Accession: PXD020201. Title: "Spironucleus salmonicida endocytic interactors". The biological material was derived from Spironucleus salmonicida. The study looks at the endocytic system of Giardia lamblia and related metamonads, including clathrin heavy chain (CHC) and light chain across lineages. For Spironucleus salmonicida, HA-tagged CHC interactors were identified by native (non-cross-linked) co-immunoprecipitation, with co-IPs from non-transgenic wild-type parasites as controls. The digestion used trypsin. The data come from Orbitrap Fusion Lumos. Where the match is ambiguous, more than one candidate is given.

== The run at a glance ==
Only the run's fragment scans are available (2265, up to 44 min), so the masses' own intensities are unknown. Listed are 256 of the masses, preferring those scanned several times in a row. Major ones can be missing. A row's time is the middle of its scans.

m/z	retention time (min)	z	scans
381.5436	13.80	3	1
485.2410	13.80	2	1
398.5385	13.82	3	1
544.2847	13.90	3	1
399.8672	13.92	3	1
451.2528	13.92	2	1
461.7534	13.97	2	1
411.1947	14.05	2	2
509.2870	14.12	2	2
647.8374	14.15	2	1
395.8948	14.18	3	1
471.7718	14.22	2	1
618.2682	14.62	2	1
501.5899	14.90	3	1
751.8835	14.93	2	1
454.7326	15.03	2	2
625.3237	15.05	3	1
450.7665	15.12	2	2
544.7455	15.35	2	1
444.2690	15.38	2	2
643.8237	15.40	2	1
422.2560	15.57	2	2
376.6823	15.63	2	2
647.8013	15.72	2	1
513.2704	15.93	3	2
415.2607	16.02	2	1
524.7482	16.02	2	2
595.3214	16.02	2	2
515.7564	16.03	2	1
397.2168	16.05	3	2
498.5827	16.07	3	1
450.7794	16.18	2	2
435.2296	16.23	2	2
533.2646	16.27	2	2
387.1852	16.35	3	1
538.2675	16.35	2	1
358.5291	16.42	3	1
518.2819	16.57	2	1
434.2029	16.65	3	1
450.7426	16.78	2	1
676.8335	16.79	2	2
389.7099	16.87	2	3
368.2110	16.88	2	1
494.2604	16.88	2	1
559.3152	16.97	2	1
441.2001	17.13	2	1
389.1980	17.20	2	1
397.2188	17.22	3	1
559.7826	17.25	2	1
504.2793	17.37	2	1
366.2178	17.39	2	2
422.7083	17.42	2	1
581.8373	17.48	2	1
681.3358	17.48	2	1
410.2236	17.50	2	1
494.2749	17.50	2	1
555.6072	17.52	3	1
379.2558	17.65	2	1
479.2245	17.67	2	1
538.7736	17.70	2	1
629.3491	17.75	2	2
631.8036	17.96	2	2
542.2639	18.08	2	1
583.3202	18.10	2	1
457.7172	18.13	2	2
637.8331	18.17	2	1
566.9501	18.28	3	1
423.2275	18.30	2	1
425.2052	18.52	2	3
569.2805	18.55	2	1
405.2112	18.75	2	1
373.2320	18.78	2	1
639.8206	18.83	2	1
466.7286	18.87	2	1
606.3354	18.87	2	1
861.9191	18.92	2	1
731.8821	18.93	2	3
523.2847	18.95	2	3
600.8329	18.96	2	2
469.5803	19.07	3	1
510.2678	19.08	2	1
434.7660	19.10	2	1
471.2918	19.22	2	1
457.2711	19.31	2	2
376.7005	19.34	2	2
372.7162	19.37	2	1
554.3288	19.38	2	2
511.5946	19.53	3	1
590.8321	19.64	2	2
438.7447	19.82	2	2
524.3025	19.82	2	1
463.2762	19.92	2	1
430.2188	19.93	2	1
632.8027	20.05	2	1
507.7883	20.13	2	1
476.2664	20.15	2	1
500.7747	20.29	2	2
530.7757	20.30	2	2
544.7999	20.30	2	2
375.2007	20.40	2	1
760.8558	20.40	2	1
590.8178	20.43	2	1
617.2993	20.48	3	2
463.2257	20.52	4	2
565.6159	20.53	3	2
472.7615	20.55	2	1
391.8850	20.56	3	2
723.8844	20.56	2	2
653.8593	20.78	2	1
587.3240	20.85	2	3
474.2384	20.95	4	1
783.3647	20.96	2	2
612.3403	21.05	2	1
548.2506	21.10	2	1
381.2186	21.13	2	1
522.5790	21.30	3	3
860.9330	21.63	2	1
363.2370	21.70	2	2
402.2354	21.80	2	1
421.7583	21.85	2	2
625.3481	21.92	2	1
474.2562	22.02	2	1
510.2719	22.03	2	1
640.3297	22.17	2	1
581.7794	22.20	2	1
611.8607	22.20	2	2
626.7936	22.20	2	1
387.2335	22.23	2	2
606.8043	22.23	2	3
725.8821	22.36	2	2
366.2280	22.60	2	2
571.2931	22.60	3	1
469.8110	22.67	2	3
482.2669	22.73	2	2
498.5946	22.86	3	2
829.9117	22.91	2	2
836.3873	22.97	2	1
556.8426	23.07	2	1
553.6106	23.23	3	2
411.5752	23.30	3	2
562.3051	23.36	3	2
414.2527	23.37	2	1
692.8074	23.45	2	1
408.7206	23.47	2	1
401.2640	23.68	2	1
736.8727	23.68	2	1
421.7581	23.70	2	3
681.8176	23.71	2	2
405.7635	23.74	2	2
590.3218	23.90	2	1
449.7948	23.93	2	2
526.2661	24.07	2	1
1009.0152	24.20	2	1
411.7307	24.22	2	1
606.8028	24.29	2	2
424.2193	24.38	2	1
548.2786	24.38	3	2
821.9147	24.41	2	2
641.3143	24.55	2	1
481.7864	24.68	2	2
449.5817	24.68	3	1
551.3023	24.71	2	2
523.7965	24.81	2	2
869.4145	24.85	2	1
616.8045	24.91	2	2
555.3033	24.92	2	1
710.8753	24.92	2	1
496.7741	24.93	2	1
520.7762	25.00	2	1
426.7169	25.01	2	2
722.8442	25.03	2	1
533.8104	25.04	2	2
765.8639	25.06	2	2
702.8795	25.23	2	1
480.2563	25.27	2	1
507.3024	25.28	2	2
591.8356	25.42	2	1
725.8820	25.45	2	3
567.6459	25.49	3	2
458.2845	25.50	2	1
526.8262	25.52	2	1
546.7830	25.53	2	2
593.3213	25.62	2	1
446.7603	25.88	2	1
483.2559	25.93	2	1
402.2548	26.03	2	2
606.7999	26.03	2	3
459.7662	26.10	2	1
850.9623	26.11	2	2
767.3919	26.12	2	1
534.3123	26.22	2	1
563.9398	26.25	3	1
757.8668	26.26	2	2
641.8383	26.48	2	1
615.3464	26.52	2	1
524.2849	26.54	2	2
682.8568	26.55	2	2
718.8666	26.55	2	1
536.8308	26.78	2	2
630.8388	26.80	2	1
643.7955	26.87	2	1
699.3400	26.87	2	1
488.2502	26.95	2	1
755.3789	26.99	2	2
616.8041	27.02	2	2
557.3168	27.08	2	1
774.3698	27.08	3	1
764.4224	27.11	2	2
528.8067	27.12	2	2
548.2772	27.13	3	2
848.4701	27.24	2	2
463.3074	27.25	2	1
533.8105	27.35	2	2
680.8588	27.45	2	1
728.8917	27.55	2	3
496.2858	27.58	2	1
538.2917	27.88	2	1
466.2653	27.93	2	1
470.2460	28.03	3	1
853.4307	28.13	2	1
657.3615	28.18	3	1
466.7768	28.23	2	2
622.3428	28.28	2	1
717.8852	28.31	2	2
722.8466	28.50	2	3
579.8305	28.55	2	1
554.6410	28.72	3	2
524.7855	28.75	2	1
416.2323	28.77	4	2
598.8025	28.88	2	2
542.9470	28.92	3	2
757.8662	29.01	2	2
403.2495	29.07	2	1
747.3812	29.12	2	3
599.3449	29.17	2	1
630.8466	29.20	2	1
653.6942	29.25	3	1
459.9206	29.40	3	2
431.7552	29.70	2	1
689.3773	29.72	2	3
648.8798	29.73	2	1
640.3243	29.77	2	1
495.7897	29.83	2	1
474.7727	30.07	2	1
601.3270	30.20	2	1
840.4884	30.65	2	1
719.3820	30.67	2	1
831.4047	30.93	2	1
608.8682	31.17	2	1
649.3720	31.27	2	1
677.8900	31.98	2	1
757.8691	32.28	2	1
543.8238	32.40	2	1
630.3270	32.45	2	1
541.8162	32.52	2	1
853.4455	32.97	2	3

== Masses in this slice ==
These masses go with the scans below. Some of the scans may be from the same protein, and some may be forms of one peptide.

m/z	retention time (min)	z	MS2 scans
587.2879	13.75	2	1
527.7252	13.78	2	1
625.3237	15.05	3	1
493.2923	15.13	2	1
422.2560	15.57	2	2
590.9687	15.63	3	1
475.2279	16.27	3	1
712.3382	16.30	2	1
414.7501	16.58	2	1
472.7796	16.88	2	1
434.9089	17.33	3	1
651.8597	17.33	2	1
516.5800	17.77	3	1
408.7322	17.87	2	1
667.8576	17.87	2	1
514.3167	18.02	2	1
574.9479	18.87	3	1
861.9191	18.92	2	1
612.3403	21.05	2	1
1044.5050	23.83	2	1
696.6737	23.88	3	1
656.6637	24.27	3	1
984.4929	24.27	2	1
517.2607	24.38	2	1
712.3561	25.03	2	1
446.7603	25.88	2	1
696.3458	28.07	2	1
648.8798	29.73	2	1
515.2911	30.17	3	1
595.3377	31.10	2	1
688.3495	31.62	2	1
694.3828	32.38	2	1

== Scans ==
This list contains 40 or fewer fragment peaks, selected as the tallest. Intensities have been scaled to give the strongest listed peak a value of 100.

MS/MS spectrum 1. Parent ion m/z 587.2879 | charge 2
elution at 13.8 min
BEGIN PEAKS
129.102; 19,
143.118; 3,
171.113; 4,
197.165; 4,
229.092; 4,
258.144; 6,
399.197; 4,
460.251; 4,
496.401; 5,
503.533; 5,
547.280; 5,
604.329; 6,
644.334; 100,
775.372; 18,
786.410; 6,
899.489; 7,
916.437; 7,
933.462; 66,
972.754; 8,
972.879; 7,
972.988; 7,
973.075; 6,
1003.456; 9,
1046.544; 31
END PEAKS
Labelled peaks: y4 (460.251), y5 (547.280), y6 (644.334), y7 (775.372), y9 (1003.456), b2 (171.113), b4 (399.197), y1-H2O (129.102), y2-NH3 (258.144), a2 (143.118), internal-NN (229.092)
Candidates:
#1 VANNMPSGQQK	99%
Source protein: Intraflagellar transport protein 172 (SS50377_13884, V6LNU0)

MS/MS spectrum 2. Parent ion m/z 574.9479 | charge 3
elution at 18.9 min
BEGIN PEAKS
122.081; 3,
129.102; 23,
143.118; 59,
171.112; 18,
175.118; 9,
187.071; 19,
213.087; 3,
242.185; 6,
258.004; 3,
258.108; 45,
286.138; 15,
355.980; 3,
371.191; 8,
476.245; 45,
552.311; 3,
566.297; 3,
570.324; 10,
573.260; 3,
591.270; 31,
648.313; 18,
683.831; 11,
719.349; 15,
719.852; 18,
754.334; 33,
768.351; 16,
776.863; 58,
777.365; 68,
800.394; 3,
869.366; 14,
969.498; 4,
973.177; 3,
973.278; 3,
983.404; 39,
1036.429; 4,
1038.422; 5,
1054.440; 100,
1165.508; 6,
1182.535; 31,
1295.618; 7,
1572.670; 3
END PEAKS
Labelled peaks: y1 (175.118), y4 (476.245), y5 (591.270), y6 (754.334), y7 (869.366), y8 (983.404), y9 (1054.440), y10 (1182.535), y11 (1295.618), y11^2+ (648.313), y12^2+ (683.831), y13^2+ (719.349), y14^2+ (776.863), b2 (171.112), b3 (286.138), b10 (969.498), y5-H2O (573.260), y9-H2O (1036.429), y10-NH3 (1165.508), y14-NH3^2+ (768.351), a2 (143.118), internal-DA (187.071), internal-LK (242.185), internal-DAA (258.108), internal-DAAL (371.191), y13^2+ isotope (719.852), y14^2+ isotope (777.365)
Candidates:
#1 AVDAALKANDYDTAER	99%
Source protein: Intraflagellar transport protein 172 (SS50377_13884, V6LNU0)

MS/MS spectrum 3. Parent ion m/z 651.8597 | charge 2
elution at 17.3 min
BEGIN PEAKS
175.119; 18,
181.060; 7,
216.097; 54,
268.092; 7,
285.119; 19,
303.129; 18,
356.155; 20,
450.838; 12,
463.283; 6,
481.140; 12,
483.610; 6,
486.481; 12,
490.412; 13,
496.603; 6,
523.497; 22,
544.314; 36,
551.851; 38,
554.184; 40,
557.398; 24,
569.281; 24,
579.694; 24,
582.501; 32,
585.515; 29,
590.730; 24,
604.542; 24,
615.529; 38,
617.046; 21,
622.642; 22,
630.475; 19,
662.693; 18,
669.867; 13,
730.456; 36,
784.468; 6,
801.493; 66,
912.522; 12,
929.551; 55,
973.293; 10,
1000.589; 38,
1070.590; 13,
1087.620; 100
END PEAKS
Labelled peaks: y1 (175.119), y6 (730.456), y7 (801.493), y8 (929.551), y9 (1000.589), y10 (1087.620), y10^2+ (544.314), b2 (216.097), b3 (303.129), y7-NH3 (784.468), y8-NH3 (912.522), y10-NH3 (1070.590), b3-H2O (285.119), b4-H2O (356.155)
Candidates:
#1 SQSAQANSLLKR	99%
Source protein: Intraflagellar transport protein 172 (SS50377_13884, V6LNU0)

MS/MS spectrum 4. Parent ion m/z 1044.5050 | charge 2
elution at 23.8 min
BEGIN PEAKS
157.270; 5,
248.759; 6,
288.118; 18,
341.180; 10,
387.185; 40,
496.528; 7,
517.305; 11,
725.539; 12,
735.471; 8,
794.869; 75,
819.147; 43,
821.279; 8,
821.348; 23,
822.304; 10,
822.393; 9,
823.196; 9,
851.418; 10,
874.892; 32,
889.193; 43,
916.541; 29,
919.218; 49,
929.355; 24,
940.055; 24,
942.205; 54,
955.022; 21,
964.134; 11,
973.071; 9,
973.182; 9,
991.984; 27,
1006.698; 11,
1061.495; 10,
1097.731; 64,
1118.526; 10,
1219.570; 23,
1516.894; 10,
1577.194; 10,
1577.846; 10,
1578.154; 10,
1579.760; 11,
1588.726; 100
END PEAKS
Labelled peaks: y4 (517.305), y9 (1061.495), y10 (1118.526), y11 (1219.570), y15 (1588.726), y15^2+ (794.869), y16^2+ (851.418), b3 (288.118), b4 (387.185)
Candidates:
#1 ESAVIPGSQTGPNMSDIQTR	90%
Source protein: Intraflagellar transport protein 172 (SS50377_13884, V6LNU0)

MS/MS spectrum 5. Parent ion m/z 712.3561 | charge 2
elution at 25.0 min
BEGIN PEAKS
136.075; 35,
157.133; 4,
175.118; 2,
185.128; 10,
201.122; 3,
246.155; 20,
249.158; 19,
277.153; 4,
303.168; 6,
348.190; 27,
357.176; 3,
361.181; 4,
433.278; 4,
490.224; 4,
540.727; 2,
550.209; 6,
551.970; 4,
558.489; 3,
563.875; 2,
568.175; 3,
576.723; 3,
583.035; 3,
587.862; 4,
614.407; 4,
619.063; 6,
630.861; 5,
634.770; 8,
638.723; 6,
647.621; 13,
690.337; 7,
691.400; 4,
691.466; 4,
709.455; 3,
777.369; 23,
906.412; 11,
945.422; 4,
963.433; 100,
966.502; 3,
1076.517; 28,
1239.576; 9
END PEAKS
Labelled peaks: y1 (175.118), y2 (246.155), y3 (361.181), y4 (490.224), y6 (690.337), y7 (777.369), y8 (906.412), y9 (963.433), y10 (1076.517), y11 (1239.576), b2 (185.128), b3 (348.190), y9-H2O (945.422), a2 (157.133), internal-SL (201.122), internal-YI-CO (249.158), internal-YI (277.153), immonium Y (136.075)
Candidates:
#1 LAYIGESSLEDAR	99%
Source protein: Intraflagellar transport protein 172 (SS50377_13884, V6LNU0)

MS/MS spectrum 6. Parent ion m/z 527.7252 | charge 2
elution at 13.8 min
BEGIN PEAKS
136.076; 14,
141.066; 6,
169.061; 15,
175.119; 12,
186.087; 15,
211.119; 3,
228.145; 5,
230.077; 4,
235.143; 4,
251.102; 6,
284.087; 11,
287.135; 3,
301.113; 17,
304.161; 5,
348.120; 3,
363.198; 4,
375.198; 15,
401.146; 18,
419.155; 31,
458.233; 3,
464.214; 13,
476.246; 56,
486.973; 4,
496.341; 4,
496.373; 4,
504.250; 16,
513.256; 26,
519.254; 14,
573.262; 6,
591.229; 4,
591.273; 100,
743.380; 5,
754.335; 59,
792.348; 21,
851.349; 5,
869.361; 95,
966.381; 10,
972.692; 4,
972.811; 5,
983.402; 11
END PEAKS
Compared with scan 2, this peptide measures about 668.39 Da lighter. Shared peaks include that scan's y1, y4, y5, y6, y7 and y8. Moved by the same mass: that scan's b10 to 301.113 (b3 here).
Labelled peaks: y1 (175.119), y2 (304.161), y3 (375.198), y4 (476.246), y5 (591.273), y6 (754.335), y7 (869.361), y8 (983.402), b2 (186.087), b3 (301.113), y2-NH3 (287.135), y4-H2O (458.233), y5-H2O (573.262), y7-H2O (851.349), y8-NH3 (966.381), b2-NH3 (169.061), b3-NH3 (284.087), internal-ND (230.077), immonium Y (136.076)
Candidates:
#1 ANDYDTAER	99%
Source protein: Intraflagellar transport protein 172 (SS50377_13884, V6LNU0)

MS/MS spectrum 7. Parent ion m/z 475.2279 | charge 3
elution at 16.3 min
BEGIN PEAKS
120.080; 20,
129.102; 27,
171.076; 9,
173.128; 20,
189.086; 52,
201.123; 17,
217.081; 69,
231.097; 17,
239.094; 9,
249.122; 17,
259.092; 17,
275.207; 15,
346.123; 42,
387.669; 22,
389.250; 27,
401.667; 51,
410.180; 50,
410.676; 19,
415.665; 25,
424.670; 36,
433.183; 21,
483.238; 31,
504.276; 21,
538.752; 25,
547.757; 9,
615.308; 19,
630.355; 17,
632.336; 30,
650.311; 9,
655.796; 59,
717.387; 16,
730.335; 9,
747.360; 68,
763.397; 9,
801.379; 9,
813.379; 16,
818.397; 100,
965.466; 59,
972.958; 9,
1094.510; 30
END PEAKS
Labelled peaks: y2 (275.207), y3 (389.250), y4 (504.276), y5 (632.336), y6 (747.360), y7 (818.397), y8 (965.466), y8^2+ (483.238), y9 (1094.510), y9^2+ (547.757), y11^2+ (655.796), b2 (201.123), y1-H2O (129.102), y5-NH3 (615.308), y6-NH3 (730.335), y7-NH3 (801.379), y9-H2O^2+ (538.752), a2 (173.128), internal-SE-CO (189.086), internal-SE (217.081), internal-EE-CO (231.097), internal-EE (259.092), internal-SEE (346.123), immonium F (120.080)
Candidates:
#1 ISEEFADQDNKK	99%
Source protein: Intraflagellar transport protein 172 (SS50377_13884, V6LNU0)

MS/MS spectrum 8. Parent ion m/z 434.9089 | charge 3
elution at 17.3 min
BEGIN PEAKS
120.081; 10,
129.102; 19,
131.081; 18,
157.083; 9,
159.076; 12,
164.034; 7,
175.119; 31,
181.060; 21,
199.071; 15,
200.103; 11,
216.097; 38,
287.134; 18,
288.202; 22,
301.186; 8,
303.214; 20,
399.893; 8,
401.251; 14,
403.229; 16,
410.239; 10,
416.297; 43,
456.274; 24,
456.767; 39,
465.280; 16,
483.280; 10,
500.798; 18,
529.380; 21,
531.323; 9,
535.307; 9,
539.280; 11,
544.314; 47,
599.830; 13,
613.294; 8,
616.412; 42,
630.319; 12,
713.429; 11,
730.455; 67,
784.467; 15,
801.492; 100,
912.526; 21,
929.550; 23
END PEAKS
The same neutral mass as scan 3, in a different charge state and at about the same time. Recurring here: that scan's b2, y1, y6, y7, y8 and y10^2+.
Labelled peaks: y1 (175.119), y2 (303.214), y3 (416.297), y4 (529.380), y5 (616.412), y6 (730.455), y7 (801.492), y7^2+ (401.251), y8 (929.550), y8^2+ (465.280), y9^2+ (500.798), y10^2+ (544.314), b2 (216.097), y6-NH3 (713.429), y7-NH3 (784.467), y8-NH3 (912.526), y8-H2O^2+ (456.274), y8-NH3^2+ (456.767), y10-H2O^2+ (535.307), y11-NH3^2+ (599.830), b2-NH3 (199.071), internal-SA-CO (131.081), internal-SA (159.076), internal-AQ (200.103), internal-QSA (287.134)
Candidates:
#1 SQSAQANSLLKR	99%
Source protein: Intraflagellar transport protein 172 (SS50377_13884, V6LNU0)

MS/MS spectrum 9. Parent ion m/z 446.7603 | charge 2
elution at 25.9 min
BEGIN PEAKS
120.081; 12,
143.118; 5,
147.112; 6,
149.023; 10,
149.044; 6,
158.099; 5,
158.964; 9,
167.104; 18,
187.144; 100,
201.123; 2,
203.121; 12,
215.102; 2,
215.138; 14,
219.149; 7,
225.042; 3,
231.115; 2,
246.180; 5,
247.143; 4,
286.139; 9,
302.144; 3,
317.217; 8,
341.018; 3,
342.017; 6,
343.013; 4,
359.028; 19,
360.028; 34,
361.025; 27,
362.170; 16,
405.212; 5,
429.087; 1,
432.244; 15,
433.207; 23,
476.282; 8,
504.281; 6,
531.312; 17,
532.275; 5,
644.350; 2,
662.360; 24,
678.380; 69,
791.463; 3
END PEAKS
Labelled peaks: y1 (147.112), y2 (246.180), y3 (317.217), y4 (432.244), y5 (531.312), y6 (678.380), y7 (791.463), b2 (215.138), a2 (187.144), internal-VD (215.102), internal-FV-CO (219.149), internal-FV (247.143), internal-VDA (286.139), internal-FVD (362.170), internal-FVDA (433.207), immonium F (120.081)
Candidates:
#1 TLFVDAVK	99%
Source protein: Intraflagellar transport protein 172 (SS50377_13884, V6LNU0)

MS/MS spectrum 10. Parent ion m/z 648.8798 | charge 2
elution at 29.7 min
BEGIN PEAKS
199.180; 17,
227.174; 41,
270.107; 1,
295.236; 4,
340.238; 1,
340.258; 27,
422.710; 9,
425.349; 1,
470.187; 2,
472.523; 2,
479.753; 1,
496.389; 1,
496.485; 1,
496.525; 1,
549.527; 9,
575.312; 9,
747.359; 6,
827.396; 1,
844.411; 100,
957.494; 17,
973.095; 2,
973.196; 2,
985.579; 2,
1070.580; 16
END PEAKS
Labelled peaks: y5 (575.312), y7 (747.359), y8 (844.411), y8^2+ (422.710), y9 (957.494), y10 (1070.580), b2 (227.174), b3 (340.258), a2 (199.180), internal-PGD (270.107), internal-PGDAE (470.187)
Candidates:
#1 ILIIPGDAELSR	90%
Source protein: Intraflagellar transport protein 172 (SS50377_13884, V6LNU0)

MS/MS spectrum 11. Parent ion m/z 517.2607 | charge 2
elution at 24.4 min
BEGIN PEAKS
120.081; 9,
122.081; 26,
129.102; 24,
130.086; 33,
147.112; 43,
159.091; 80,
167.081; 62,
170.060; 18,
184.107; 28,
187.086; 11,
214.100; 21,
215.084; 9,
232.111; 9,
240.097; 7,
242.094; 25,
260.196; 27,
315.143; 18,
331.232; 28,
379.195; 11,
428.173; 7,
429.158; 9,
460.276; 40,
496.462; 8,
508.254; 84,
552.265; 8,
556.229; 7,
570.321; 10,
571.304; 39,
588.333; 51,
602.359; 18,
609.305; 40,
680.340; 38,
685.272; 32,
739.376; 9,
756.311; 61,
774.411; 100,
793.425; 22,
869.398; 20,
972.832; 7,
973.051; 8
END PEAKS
Labelled peaks: y1 (147.112), y2 (260.196), y3 (331.232), y4 (460.276), y5 (588.333), y6 (774.411), y1-H2O (129.102), y1-NH3 (130.086), y5-H2O (570.321), y5-NH3 (571.304), y6-NH3^2+ (379.195), b2-H2O (242.094), b3-H2O (428.173), b3-NH3 (429.158), b4-H2O (556.229), b5-H2O (685.272), b6-H2O (756.311), b7-H2O (869.398), a2 (232.111), p-H2O^2+ (508.254), internal-WQ (315.143), immonium W (159.091)
Candidates:
#1 QMWQEALK	99%
Source protein: Intraflagellar transport protein 172 (SS50377_13884, V6LNU0)

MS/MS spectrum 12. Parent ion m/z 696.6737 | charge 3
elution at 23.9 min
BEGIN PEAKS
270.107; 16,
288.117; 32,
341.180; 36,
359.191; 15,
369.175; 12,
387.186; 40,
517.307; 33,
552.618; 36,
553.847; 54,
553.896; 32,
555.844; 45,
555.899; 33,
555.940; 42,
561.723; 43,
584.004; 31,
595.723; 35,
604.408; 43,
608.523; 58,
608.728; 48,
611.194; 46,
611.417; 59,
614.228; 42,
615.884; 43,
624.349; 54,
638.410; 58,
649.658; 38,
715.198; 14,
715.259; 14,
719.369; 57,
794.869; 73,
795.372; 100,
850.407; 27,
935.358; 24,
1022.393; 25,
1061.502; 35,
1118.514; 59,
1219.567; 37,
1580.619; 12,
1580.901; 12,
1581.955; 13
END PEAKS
The same neutral mass as scan 4, at another charge and at about the same time. Recurring here: scan 4's b3, b4, y4, y9, y10, y11 and y15^2+.
Labelled peaks: y4 (517.307), y6 (719.369), y7 (850.407), y9 (1061.502), y10 (1118.514), y11 (1219.567), y15^2+ (794.869), b3 (288.117), b4 (387.186), b3-H2O (270.107), b4-H2O (369.175), a4 (359.191), y15^2+ isotope (795.372)
Candidates:
#1 ESAVIPGSQTGPNMSDIQTR	90%
Source protein: Intraflagellar transport protein 172 (SS50377_13884, V6LNU0)

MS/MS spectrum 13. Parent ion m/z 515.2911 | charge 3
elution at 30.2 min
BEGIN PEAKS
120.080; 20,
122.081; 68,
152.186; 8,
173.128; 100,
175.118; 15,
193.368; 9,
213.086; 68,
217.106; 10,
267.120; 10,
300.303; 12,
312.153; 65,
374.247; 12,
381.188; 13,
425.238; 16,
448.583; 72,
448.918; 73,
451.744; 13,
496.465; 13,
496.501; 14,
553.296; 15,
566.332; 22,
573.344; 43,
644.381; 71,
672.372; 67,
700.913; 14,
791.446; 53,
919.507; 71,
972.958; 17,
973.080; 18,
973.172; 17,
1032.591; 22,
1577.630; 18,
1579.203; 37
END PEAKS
Labelled peaks: y1 (175.118), y3 (374.247), y5 (573.344), y6 (644.381), y7 (791.446), y8 (919.507), y9 (1032.591), y10^2+ (566.332), y12^2+ (672.372), y12^3+ (448.583), y8-NH3^2+ (451.744), a2 (173.128), internal-PD (213.086), internal-PDV (312.153), internal-LPDV (425.238), internal-PDVLQ (553.296), immonium F (120.080), y12^3+ isotope (448.918)
Candidates:
#1 SLPDVLQFAAQAKR	99%
Source protein: Intraflagellar transport protein 172 (SS50377_13884, V6LNU0)

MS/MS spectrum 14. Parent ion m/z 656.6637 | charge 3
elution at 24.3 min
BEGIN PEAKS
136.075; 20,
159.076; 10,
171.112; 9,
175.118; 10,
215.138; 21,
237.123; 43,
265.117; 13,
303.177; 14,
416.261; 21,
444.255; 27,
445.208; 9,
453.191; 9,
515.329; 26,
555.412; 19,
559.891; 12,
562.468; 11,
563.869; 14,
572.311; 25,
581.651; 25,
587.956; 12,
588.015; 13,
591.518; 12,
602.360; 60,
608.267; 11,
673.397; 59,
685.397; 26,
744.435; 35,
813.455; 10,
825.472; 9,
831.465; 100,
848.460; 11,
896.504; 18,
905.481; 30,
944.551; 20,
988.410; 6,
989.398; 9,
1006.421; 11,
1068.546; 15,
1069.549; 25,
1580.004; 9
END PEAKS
Labelled peaks: y1 (175.118), y2 (303.177), y3 (416.261), y4 (515.329), y5 (602.360), y6 (673.397), y7 (744.435), y8 (831.465), y9 (944.551), b2 (265.117), b5 (608.267), y8-H2O (813.455), b9-H2O (1006.421), a2 (237.123), internal-SA (159.076), internal-TI (215.138), immonium Y (136.075)
Candidates:
#1 TYNTQNNSTISAASVLQR	99%
Source protein: Intraflagellar transport protein 172 (SS50377_13884, V6LNU0)
Probably co-isolated: ELYGYIQPATR (2+), giving y4 (444.255), y5 (572.311), y6 (685.397), y7 (848.460), y8 (905.481), y9 (1068.546)

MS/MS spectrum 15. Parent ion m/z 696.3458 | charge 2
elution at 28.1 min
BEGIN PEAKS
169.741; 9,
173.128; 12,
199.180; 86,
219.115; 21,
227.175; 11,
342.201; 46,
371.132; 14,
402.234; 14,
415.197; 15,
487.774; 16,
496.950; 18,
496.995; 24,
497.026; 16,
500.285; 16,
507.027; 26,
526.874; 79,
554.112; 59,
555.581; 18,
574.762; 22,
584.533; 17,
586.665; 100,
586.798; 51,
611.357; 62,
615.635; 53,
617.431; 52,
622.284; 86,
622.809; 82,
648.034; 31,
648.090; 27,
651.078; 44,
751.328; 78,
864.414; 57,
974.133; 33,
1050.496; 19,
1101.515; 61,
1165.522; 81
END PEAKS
Labelled peaks: y4 (402.234), y7 (751.328), y8 (864.414), y9 (1050.496), y10 (1165.522), b2 (227.175), b3 (342.201), y10-CH4SO (1101.515), a2 (199.180), internal-IDW (415.197)
Candidates:
#1 IIDWIDM[Oxidation]SPTGK	90%
Source protein: Intraflagellar transport protein 172 (SS50377_13884, V6LNU0)

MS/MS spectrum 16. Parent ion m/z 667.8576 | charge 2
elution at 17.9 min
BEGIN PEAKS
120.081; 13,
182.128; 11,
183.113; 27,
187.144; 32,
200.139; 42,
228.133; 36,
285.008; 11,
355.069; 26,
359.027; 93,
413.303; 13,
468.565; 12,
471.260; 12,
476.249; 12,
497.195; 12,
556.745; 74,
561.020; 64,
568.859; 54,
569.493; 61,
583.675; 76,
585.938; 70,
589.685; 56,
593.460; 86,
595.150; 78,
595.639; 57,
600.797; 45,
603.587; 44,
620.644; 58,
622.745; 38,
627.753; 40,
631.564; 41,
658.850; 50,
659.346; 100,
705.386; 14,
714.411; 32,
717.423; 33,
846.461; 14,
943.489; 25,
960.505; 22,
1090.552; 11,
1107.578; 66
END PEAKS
Labelled peaks: y4 (476.249), y6 (717.423), y7 (846.461), y8 (960.505), y9 (1107.578), b2 (228.133), y8-NH3 (943.489), y9-NH3 (1090.552), a2 (200.139), p-H2O^2+ (658.850), p-NH3^2+ (659.346), immonium F (120.081)
Candidates:
#1 QVFNEIKQNSK	99%
Source protein: Intraflagellar transport protein 172 (SS50377_13884, V6LNU0)

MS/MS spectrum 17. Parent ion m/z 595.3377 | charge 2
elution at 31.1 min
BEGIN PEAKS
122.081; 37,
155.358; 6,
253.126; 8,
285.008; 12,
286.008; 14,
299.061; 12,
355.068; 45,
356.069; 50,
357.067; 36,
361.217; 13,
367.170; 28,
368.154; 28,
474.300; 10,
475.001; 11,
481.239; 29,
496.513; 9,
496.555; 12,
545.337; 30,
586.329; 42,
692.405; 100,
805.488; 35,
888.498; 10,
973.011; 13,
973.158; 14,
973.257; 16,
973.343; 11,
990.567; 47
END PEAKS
Labelled peaks: y3 (361.217), y4 (474.300), y5 (545.337), y6 (692.405), y7 (805.488), y9 (990.567), b3-H2O (253.126), b4-H2O (367.170), b4-NH3 (368.154), b5-NH3 (481.239), p-H2O^2+ (586.329)
Candidates:
#1 QAANIFAIVSR	99%
Source protein: Intraflagellar transport protein 172 (SS50377_13884, V6LNU0)

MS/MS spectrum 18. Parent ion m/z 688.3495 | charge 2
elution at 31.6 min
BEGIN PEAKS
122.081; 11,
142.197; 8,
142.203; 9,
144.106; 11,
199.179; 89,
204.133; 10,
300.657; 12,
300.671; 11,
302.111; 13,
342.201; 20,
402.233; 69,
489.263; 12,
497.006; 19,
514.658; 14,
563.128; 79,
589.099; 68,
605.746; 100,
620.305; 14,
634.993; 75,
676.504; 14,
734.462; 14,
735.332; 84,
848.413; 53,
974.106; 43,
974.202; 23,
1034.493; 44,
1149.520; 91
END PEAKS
Against scan 15, the neutral mass is about 15.99 Da lighter. Shared peaks include scan 15's b3 and y4. Moved by the same mass: scan 15's y7 to 735.332, y8 to 848.413, y9 to 1034.493, y10 to 1149.520.
Labelled peaks: y2 (204.133), y4 (402.233), y5 (489.263), y6 (620.305), y7 (735.332), y8 (848.413), y9 (1034.493), y10 (1149.520), b3 (342.201), a2 (199.179), internal-DW (302.111)
Candidates:
#1 IIDWIDMSPTGK	99%
Source protein: Intraflagellar transport protein 172 (SS50377_13884, V6LNU0)

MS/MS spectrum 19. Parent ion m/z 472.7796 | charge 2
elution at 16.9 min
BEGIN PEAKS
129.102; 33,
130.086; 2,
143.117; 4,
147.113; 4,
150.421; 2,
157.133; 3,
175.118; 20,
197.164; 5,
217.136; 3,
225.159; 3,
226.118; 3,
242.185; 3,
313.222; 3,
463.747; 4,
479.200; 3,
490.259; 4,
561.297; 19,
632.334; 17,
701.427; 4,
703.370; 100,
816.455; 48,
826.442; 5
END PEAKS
Labelled peaks: y1 (175.118), y4 (490.259), y5 (561.297), y6 (632.334), y7 (703.370), y8 (816.455), b2 (242.185), b3 (313.222), b2-NH3 (225.159)
Candidates:
#1 KLAAASLDR	99%
Source protein: Intraflagellar transport protein 172 (SS50377_13884, V6LNU0)

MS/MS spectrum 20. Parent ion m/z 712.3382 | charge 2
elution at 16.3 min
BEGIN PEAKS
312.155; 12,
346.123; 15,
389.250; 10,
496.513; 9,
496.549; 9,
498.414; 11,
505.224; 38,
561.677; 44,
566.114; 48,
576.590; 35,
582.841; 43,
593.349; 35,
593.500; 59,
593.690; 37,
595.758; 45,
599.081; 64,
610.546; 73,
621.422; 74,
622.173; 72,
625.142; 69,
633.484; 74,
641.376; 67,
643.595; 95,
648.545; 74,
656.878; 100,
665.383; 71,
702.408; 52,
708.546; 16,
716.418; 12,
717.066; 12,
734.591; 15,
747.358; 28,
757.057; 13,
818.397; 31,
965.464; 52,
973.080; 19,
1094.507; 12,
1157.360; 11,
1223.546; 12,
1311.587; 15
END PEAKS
The same neutral mass as scan 7, at another charge and at about the same time. The peaks in common include that scan's y3, y6, y7, y8 and y9.
Labelled peaks: y3 (389.250), y6 (747.358), y7 (818.397), y8 (965.464), y9 (1094.507), y10 (1223.546), b3-H2O (312.155)
Candidates:
#1 ISEEFADQDNKK	90%
Source protein: Intraflagellar transport protein 172 (SS50377_13884, V6LNU0)

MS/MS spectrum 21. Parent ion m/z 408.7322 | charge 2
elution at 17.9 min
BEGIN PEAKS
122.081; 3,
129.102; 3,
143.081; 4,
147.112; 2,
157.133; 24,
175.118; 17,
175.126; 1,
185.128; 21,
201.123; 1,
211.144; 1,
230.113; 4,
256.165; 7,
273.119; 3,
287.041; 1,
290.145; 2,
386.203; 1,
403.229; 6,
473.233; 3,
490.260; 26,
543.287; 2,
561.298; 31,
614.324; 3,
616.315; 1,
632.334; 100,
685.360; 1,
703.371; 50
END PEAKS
Relative to scan 19, the neutral mass is about 128.09 Da lighter. Recurring here: that scan's y1, y4, y5, y6 and y7. Moved by the same mass: scan 19's b3 to 185.128 (b2 here).
Labelled peaks: y1 (175.118), y2 (290.145), y3 (403.229), y4 (490.260), y5 (561.298), y6 (632.334), y7 (703.371), b2 (185.128), b3 (256.165), y2-NH3 (273.119), y3-NH3 (386.203), y4-NH3 (473.233), y5-H2O (543.287), y6-H2O (614.324), y7-H2O (685.360), a2 (157.133), internal-AA (143.081), internal-SL (201.123), internal-AAS (230.113)
Candidates:
#1 LAAASLDR	99%
Source protein: Intraflagellar transport protein 172 (SS50377_13884, V6LNU0)

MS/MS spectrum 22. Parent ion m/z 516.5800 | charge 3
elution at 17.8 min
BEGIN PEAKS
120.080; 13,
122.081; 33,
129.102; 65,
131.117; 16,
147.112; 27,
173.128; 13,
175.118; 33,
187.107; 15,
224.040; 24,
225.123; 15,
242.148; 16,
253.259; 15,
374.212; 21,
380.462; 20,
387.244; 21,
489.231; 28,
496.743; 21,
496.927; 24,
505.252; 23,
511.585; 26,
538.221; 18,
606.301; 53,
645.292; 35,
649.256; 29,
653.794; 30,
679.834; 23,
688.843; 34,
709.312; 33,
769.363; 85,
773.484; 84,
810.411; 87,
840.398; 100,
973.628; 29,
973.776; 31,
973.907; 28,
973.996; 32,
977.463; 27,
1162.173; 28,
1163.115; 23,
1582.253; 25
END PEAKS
Labelled peaks: y1 (175.118), y3 (374.212), y4 (505.252), y5 (606.301), y6 (769.363), y7 (840.398), y8 (977.463), y8^2+ (489.231), y11^2+ (653.794), b2 (242.148), y12-NH3^2+ (709.312), b2-NH3 (225.123)
Candidates:
#1 LQEAEHAYTMAQR	99%
Source protein: Intraflagellar transport protein 172 (SS50377_13884, V6LNU0)

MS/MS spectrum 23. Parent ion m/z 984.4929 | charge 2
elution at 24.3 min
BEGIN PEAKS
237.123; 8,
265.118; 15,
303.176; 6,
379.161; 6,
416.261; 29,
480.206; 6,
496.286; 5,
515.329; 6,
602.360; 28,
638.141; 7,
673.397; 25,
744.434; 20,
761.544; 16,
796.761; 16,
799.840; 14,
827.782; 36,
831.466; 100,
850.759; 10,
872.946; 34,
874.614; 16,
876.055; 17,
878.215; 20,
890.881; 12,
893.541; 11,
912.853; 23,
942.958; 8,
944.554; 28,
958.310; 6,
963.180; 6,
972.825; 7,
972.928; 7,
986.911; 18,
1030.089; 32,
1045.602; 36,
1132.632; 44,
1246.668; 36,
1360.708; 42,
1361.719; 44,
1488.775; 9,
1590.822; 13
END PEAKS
The same neutral mass as scan 14, at another charge and at about the same time. Recurring here: that scan's y2, y3, y4, y5, y6, y7, y8 and y9.
Labelled peaks: y2 (303.176), y3 (416.261), y4 (515.329), y5 (602.360), y6 (673.397), y7 (744.434), y8 (831.466), y9 (944.554), y10 (1045.602), y11 (1132.632), y12 (1246.668), y13 (1360.708), y14 (1488.775), b2 (265.118), b3 (379.161), b4 (480.206), a2 (237.123), y13 isotope (1361.719)
Candidates:
#1 TYNTQNNSTISAASVLQR	99%
Source protein: Intraflagellar transport protein 172 (SS50377_13884, V6LNU0)

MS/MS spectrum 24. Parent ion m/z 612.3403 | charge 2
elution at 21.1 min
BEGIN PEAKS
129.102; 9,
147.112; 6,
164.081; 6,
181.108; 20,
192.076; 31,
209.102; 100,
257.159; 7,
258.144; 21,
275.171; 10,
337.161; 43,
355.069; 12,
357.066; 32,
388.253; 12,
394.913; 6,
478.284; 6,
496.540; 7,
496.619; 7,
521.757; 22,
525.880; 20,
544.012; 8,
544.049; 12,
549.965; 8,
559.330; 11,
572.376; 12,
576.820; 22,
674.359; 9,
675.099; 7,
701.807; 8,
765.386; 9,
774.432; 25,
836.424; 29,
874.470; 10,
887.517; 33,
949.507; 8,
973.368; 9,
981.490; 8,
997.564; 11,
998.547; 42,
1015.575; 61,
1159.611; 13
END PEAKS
Labelled peaks: y1 (147.112), y2 (275.171), y3 (388.253), y5 (572.376), y7 (774.432), y8 (887.517), y9 (1015.575), y10^2+ (576.820), b2 (209.102), b3 (337.161), b7 (765.386), b8 (836.424), b9 (949.507), y1-H2O (129.102), y2-H2O (257.159), y2-NH3 (258.144), y9-H2O (997.564), y9-NH3 (998.547), a2 (181.108)
Candidates:
#1 AHQLSDLALQK	99%
Source protein: Intraflagellar transport protein 172 (SS50377_13884, V6LNU0)

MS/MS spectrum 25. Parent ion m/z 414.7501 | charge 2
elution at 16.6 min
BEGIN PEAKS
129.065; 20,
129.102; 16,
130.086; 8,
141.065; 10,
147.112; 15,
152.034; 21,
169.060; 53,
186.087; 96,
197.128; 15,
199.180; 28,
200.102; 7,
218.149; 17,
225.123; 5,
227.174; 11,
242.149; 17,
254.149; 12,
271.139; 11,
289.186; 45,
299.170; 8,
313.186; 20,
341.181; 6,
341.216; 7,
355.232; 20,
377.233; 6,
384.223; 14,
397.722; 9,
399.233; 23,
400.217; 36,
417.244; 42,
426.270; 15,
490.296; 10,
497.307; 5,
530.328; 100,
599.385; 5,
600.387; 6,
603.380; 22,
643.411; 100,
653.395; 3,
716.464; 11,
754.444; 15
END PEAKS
Labelled peaks: y1 (147.112), y2 (218.149), y3 (289.186), y4 (417.244), y5 (530.328), y6 (643.411), b2 (186.087), b3 (299.170), y1-H2O (129.102), y1-NH3 (130.086), y4-H2O (399.233), y4-NH3 (400.217), y7-NH3 (754.444), b2-NH3 (169.060), internal-II-CO (199.180), internal-QA (200.102), internal-II (227.174), internal-QI (242.149), internal-QAA (271.139), internal-IQA (313.186), internal-QII (355.232), internal-IQAA (384.223), internal-IIQA (426.270)
Candidates:
#1 GQIIQAAK	99%
Source protein: Intraflagellar transport protein 172 (SS50377_13884, V6LNU0)

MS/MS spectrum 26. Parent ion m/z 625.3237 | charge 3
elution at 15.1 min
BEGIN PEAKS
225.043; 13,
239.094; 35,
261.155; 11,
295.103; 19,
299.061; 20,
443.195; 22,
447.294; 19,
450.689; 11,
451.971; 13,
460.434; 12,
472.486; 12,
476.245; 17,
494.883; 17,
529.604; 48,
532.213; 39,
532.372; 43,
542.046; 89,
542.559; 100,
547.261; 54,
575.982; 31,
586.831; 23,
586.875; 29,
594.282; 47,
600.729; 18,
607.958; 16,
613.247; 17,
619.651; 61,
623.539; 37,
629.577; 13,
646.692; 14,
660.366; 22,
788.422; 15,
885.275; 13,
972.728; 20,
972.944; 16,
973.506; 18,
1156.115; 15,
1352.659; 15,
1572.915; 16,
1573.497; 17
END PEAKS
Labelled peaks: y2 (261.155), y4 (476.245), y6 (660.366), y7 (788.422), y9 (973.506), b4-NH3 (443.195), p-NH3^3+ (619.651)
Candidates:
#1 QALM[Oxidation]ANQKGQQLASQNK	90%
Source protein: Intraflagellar transport protein 172 (SS50377_13884, V6LNU0)

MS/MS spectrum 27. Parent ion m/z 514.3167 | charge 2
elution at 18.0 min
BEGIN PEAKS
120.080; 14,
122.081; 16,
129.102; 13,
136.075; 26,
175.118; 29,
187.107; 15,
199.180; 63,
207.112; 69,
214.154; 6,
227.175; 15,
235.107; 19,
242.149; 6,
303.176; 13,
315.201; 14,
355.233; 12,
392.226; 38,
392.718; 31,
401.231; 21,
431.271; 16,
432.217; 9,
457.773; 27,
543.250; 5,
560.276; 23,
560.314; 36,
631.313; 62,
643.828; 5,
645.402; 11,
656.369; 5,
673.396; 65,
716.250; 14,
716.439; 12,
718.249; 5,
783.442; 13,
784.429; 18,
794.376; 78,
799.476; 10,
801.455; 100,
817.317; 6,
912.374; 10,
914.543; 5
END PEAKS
Labelled peaks: y1 (175.118), y3 (431.271), y4 (560.314), y5 (673.396), y6 (801.455), y6^2+ (401.231), y7 (914.543), y7^2+ (457.773), b2 (227.175), b3 (355.233), y5-NH3 (656.369), y6-H2O (783.442), y6-NH3 (784.429), y6-H2O^2+ (392.226), y6-NH3^2+ (392.718), a2 (199.180), internal-IQ-CO (214.154), internal-IQ (242.149)
Candidates:
#1 LIQIEQKR	99%
Source protein: Intraflagellar transport protein 172 (SS50377_13884, V6LNU0)

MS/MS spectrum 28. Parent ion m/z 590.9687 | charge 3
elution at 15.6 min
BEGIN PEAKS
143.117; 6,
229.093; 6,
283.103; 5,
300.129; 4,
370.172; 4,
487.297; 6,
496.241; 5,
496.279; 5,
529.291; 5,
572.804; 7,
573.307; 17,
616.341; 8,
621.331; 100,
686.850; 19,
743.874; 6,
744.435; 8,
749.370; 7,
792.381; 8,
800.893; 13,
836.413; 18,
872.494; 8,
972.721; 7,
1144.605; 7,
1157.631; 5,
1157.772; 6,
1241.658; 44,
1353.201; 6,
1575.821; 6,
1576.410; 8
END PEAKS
Labelled peaks: y4 (487.297), y5 (616.341), y6 (744.435), y7 (872.494), y9^2+ (529.291), y10 (1144.605), y10^2+ (572.804), y11 (1241.658), y11^2+ (621.331), y12^2+ (686.850), y13^2+ (743.874), y14^2+ (800.893), y15^2+ (836.413), y14-NH3^2+ (792.381), a2 (143.117), internal-NN (229.093), internal-ANN (300.129), internal-PSGQ (370.172)
Candidates:
#1 VANNMPSGQQKEQAIR	99%
Source protein: Intraflagellar transport protein 172 (SS50377_13884, V6LNU0)

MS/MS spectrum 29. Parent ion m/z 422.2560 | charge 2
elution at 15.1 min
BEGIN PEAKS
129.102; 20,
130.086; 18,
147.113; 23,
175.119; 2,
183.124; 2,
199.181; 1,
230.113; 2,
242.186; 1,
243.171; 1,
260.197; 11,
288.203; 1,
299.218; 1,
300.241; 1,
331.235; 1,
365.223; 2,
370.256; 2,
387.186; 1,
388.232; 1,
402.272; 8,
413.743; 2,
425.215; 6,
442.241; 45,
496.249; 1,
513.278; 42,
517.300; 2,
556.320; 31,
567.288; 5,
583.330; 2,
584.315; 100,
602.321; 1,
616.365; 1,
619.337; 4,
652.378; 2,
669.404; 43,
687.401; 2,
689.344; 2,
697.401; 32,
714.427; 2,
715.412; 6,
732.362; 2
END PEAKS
Labelled peaks: y1 (147.113), y2 (260.197), y3 (331.235), y4 (402.272), y5 (517.300), y6 (616.365), y7 (687.401), b4 (442.241), b5 (513.278), b6 (584.315), b7 (697.401), y1-H2O (129.102), y1-NH3 (130.086), y2-H2O (242.186), y2-NH3 (243.171), b4-NH3 (425.215), b5-NH3 (496.249), b6-NH3 (567.288), a3 (299.218), a6 (556.320), a7 (669.404), p-NH3^2+ (413.743)
Candidates:
#1 RAVDAALK	99%
Source protein: Intraflagellar transport protein 172 (SS50377_13884, V6LNU0)

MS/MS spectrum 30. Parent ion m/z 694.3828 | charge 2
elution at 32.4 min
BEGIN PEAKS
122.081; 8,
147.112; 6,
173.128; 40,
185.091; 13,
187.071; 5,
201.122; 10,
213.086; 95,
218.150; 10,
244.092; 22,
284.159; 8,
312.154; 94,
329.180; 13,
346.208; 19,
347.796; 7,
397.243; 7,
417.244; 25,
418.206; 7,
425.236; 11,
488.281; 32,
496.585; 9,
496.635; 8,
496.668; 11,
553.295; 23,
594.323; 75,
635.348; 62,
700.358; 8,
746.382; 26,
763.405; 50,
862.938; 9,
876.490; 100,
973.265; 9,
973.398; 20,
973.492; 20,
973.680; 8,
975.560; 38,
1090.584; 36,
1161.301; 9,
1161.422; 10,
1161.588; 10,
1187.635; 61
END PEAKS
Compared with scan 13, this peptide measures about 156.10 Da lighter. Moved by the same mass: that scan's y3 to 218.150 (y2 here), y5 to 417.244 (y4 here), y6 to 488.281 (y5 here), y7 to 635.348 (y6 here), y8 to 763.405 (y7 here).
Labelled peaks: y1 (147.112), y2 (218.150), y3 (346.208), y4 (417.244), y5 (488.281), y6 (635.348), y7 (763.405), y8 (876.490), y9 (975.560), y10 (1090.584), y11 (1187.635), y11^2+ (594.323), b2 (201.122), y3-NH3 (329.180), y7-NH3 (746.382), a2 (173.128), internal-PD-CO (185.091), internal-PD (213.086), internal-PDV (312.154), internal-QFAA (418.206), internal-LPDV (425.236), internal-PDVLQ (553.295)
Candidates:
#1 SLPDVLQFAAQAK	99%
Source protein: Intraflagellar transport protein 172 (SS50377_13884, V6LNU0)

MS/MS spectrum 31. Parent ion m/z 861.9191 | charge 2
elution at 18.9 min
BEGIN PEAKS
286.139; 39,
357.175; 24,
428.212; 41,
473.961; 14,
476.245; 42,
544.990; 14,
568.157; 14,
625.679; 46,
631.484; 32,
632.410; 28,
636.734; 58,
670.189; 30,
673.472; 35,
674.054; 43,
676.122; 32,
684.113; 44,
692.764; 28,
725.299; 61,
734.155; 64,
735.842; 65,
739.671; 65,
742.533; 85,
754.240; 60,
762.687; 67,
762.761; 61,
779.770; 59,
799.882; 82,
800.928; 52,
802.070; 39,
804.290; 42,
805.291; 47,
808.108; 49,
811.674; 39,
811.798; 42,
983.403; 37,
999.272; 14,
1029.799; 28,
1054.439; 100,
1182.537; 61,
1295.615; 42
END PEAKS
Same neutral mass as scan 2, at another charge and at about the same time. Shared peaks include that scan's b3, y4, y8, y9, y10 and y11.
Labelled peaks: y4 (476.245), y8 (983.403), y9 (1054.439), y10 (1182.537), y11 (1295.615), b3 (286.139), b4 (357.175), b5 (428.212)
Candidates:
#1 AVDAALKANDYDTAER	90%
Source protein: Intraflagellar transport protein 172 (SS50377_13884, V6LNU0)

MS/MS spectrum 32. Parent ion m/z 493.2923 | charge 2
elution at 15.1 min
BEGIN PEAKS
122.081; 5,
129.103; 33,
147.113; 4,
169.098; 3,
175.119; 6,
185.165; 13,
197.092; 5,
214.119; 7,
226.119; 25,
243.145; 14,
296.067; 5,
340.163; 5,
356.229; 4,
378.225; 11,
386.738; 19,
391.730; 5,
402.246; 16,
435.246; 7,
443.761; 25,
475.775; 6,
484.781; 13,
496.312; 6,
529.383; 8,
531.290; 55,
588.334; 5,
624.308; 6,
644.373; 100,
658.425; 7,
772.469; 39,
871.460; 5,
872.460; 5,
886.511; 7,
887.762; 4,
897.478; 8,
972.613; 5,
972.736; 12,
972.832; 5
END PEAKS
Labelled peaks: y1 (175.119), y3 (402.246), y4 (531.290), y5 (644.373), y6 (772.469), y6^2+ (386.738), y7 (886.511), y7^2+ (443.761), b2 (214.119), y6-NH3^2+ (378.225), y7-NH3^2+ (435.246), b2-NH3 (197.092), p-NH3^2+ (484.781), internal-NK (243.145), internal-NKL (356.229)
Candidates:
#1 VNKLEVQR	99%
Source protein: Intraflagellar transport protein 172 (SS50377_13884, V6LNU0)

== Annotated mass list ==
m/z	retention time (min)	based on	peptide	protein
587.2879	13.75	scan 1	VANNMPSGQQK	Intraflagellar transport protein 172 (V6LNU0)
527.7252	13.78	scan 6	ANDYDTAER	Intraflagellar transport protein 172 (V6LNU0)
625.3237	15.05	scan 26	QALM[Oxidation]ANQKGQQLASQNK	Intraflagellar transport protein 172 (V6LNU0)
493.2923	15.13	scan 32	VNKLEVQR	Intraflagellar transport protein 172 (V6LNU0)
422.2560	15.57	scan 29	RAVDAALK	Intraflagellar transport protein 172 (V6LNU0)
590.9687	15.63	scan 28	VANNMPSGQQKEQAIR	Intraflagellar transport protein 172 (V6LNU0)
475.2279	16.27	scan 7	ISEEFADQDNKK	Intraflagellar transport protein 172 (V6LNU0)
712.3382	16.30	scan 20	ISEEFADQDNKK	Intraflagellar transport protein 172 (V6LNU0)
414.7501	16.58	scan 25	GQIIQAAK	Intraflagellar transport protein 172 (V6LNU0)
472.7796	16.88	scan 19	KLAAASLDR	Intraflagellar transport protein 172 (V6LNU0)
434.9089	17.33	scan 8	SQSAQANSLLKR	Intraflagellar transport protein 172 (V6LNU0)
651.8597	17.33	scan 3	SQSAQANSLLKR	Intraflagellar transport protein 172 (V6LNU0)
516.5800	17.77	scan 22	LQEAEHAYTMAQR	Intraflagellar transport protein 172 (V6LNU0)
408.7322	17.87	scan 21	LAAASLDR	Intraflagellar transport protein 172 (V6LNU0)
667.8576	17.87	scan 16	QVFNEIKQNSK	Intraflagellar transport protein 172 (V6LNU0)
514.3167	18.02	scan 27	LIQIEQKR	Intraflagellar transport protein 172 (V6LNU0)
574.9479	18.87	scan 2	AVDAALKANDYDTAER	Intraflagellar transport protein 172 (V6LNU0)
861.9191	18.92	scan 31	AVDAALKANDYDTAER	Intraflagellar transport protein 172 (V6LNU0)
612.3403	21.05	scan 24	AHQLSDLALQK	Intraflagellar transport protein 172 (V6LNU0)
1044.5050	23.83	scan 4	ESAVIPGSQTGPNMSDIQTR	Intraflagellar transport protein 172 (V6LNU0)
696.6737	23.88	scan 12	ESAVIPGSQTGPNMSDIQTR	Intraflagellar transport protein 172 (V6LNU0)
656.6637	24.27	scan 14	TYNTQNNSTISAASVLQR	Intraflagellar transport protein 172 (V6LNU0)
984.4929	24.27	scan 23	TYNTQNNSTISAASVLQR	Intraflagellar transport protein 172 (V6LNU0)
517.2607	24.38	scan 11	QMWQEALK	Intraflagellar transport protein 172 (V6LNU0)
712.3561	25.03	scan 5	LAYIGESSLEDAR	Intraflagellar transport protein 172 (V6LNU0)
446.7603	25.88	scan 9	TLFVDAVK	Intraflagellar transport protein 172 (V6LNU0)
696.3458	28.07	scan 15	IIDWIDM[Oxidation]SPTGK	Intraflagellar transport protein 172 (V6LNU0)
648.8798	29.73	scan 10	ILIIPGDAELSR	Intraflagellar transport protein 172 (V6LNU0)
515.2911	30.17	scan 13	SLPDVLQFAAQAKR	Intraflagellar transport protein 172 (V6LNU0)
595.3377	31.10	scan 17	QAANIFAIVSR	Intraflagellar transport protein 172 (V6LNU0)
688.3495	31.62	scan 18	IIDWIDMSPTGK	Intraflagellar transport protein 172 (V6LNU0)
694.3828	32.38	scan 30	SLPDVLQFAAQAK	Intraflagellar transport protein 172 (V6LNU0)

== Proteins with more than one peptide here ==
- Scans 1, 2, 3, 4, 5, 6, 7, 8, 9, 10, 11, 12, 13, 14, 15, 16, 17, 18, 19, 20, 21, 22, 23, 24, 25, 26, 27, 28, 29, 30, 31 and 32: 26 peptides of Intraflagellar transport protein 172 (SS50377_13884, V6LNU0). These scans cover residues 30-38, 407-414, 559-570, 664-674, 753-763, 978-994, 1074-1099, 1149-1162, 1192-1203, 1309-1321, 1341-1356, 1396-1403, 1417-1428, 1431-1450, 1468-1475, 1489-1499, 1591-1598, 1614-1642 and 1765-1777 of its 1879 residues.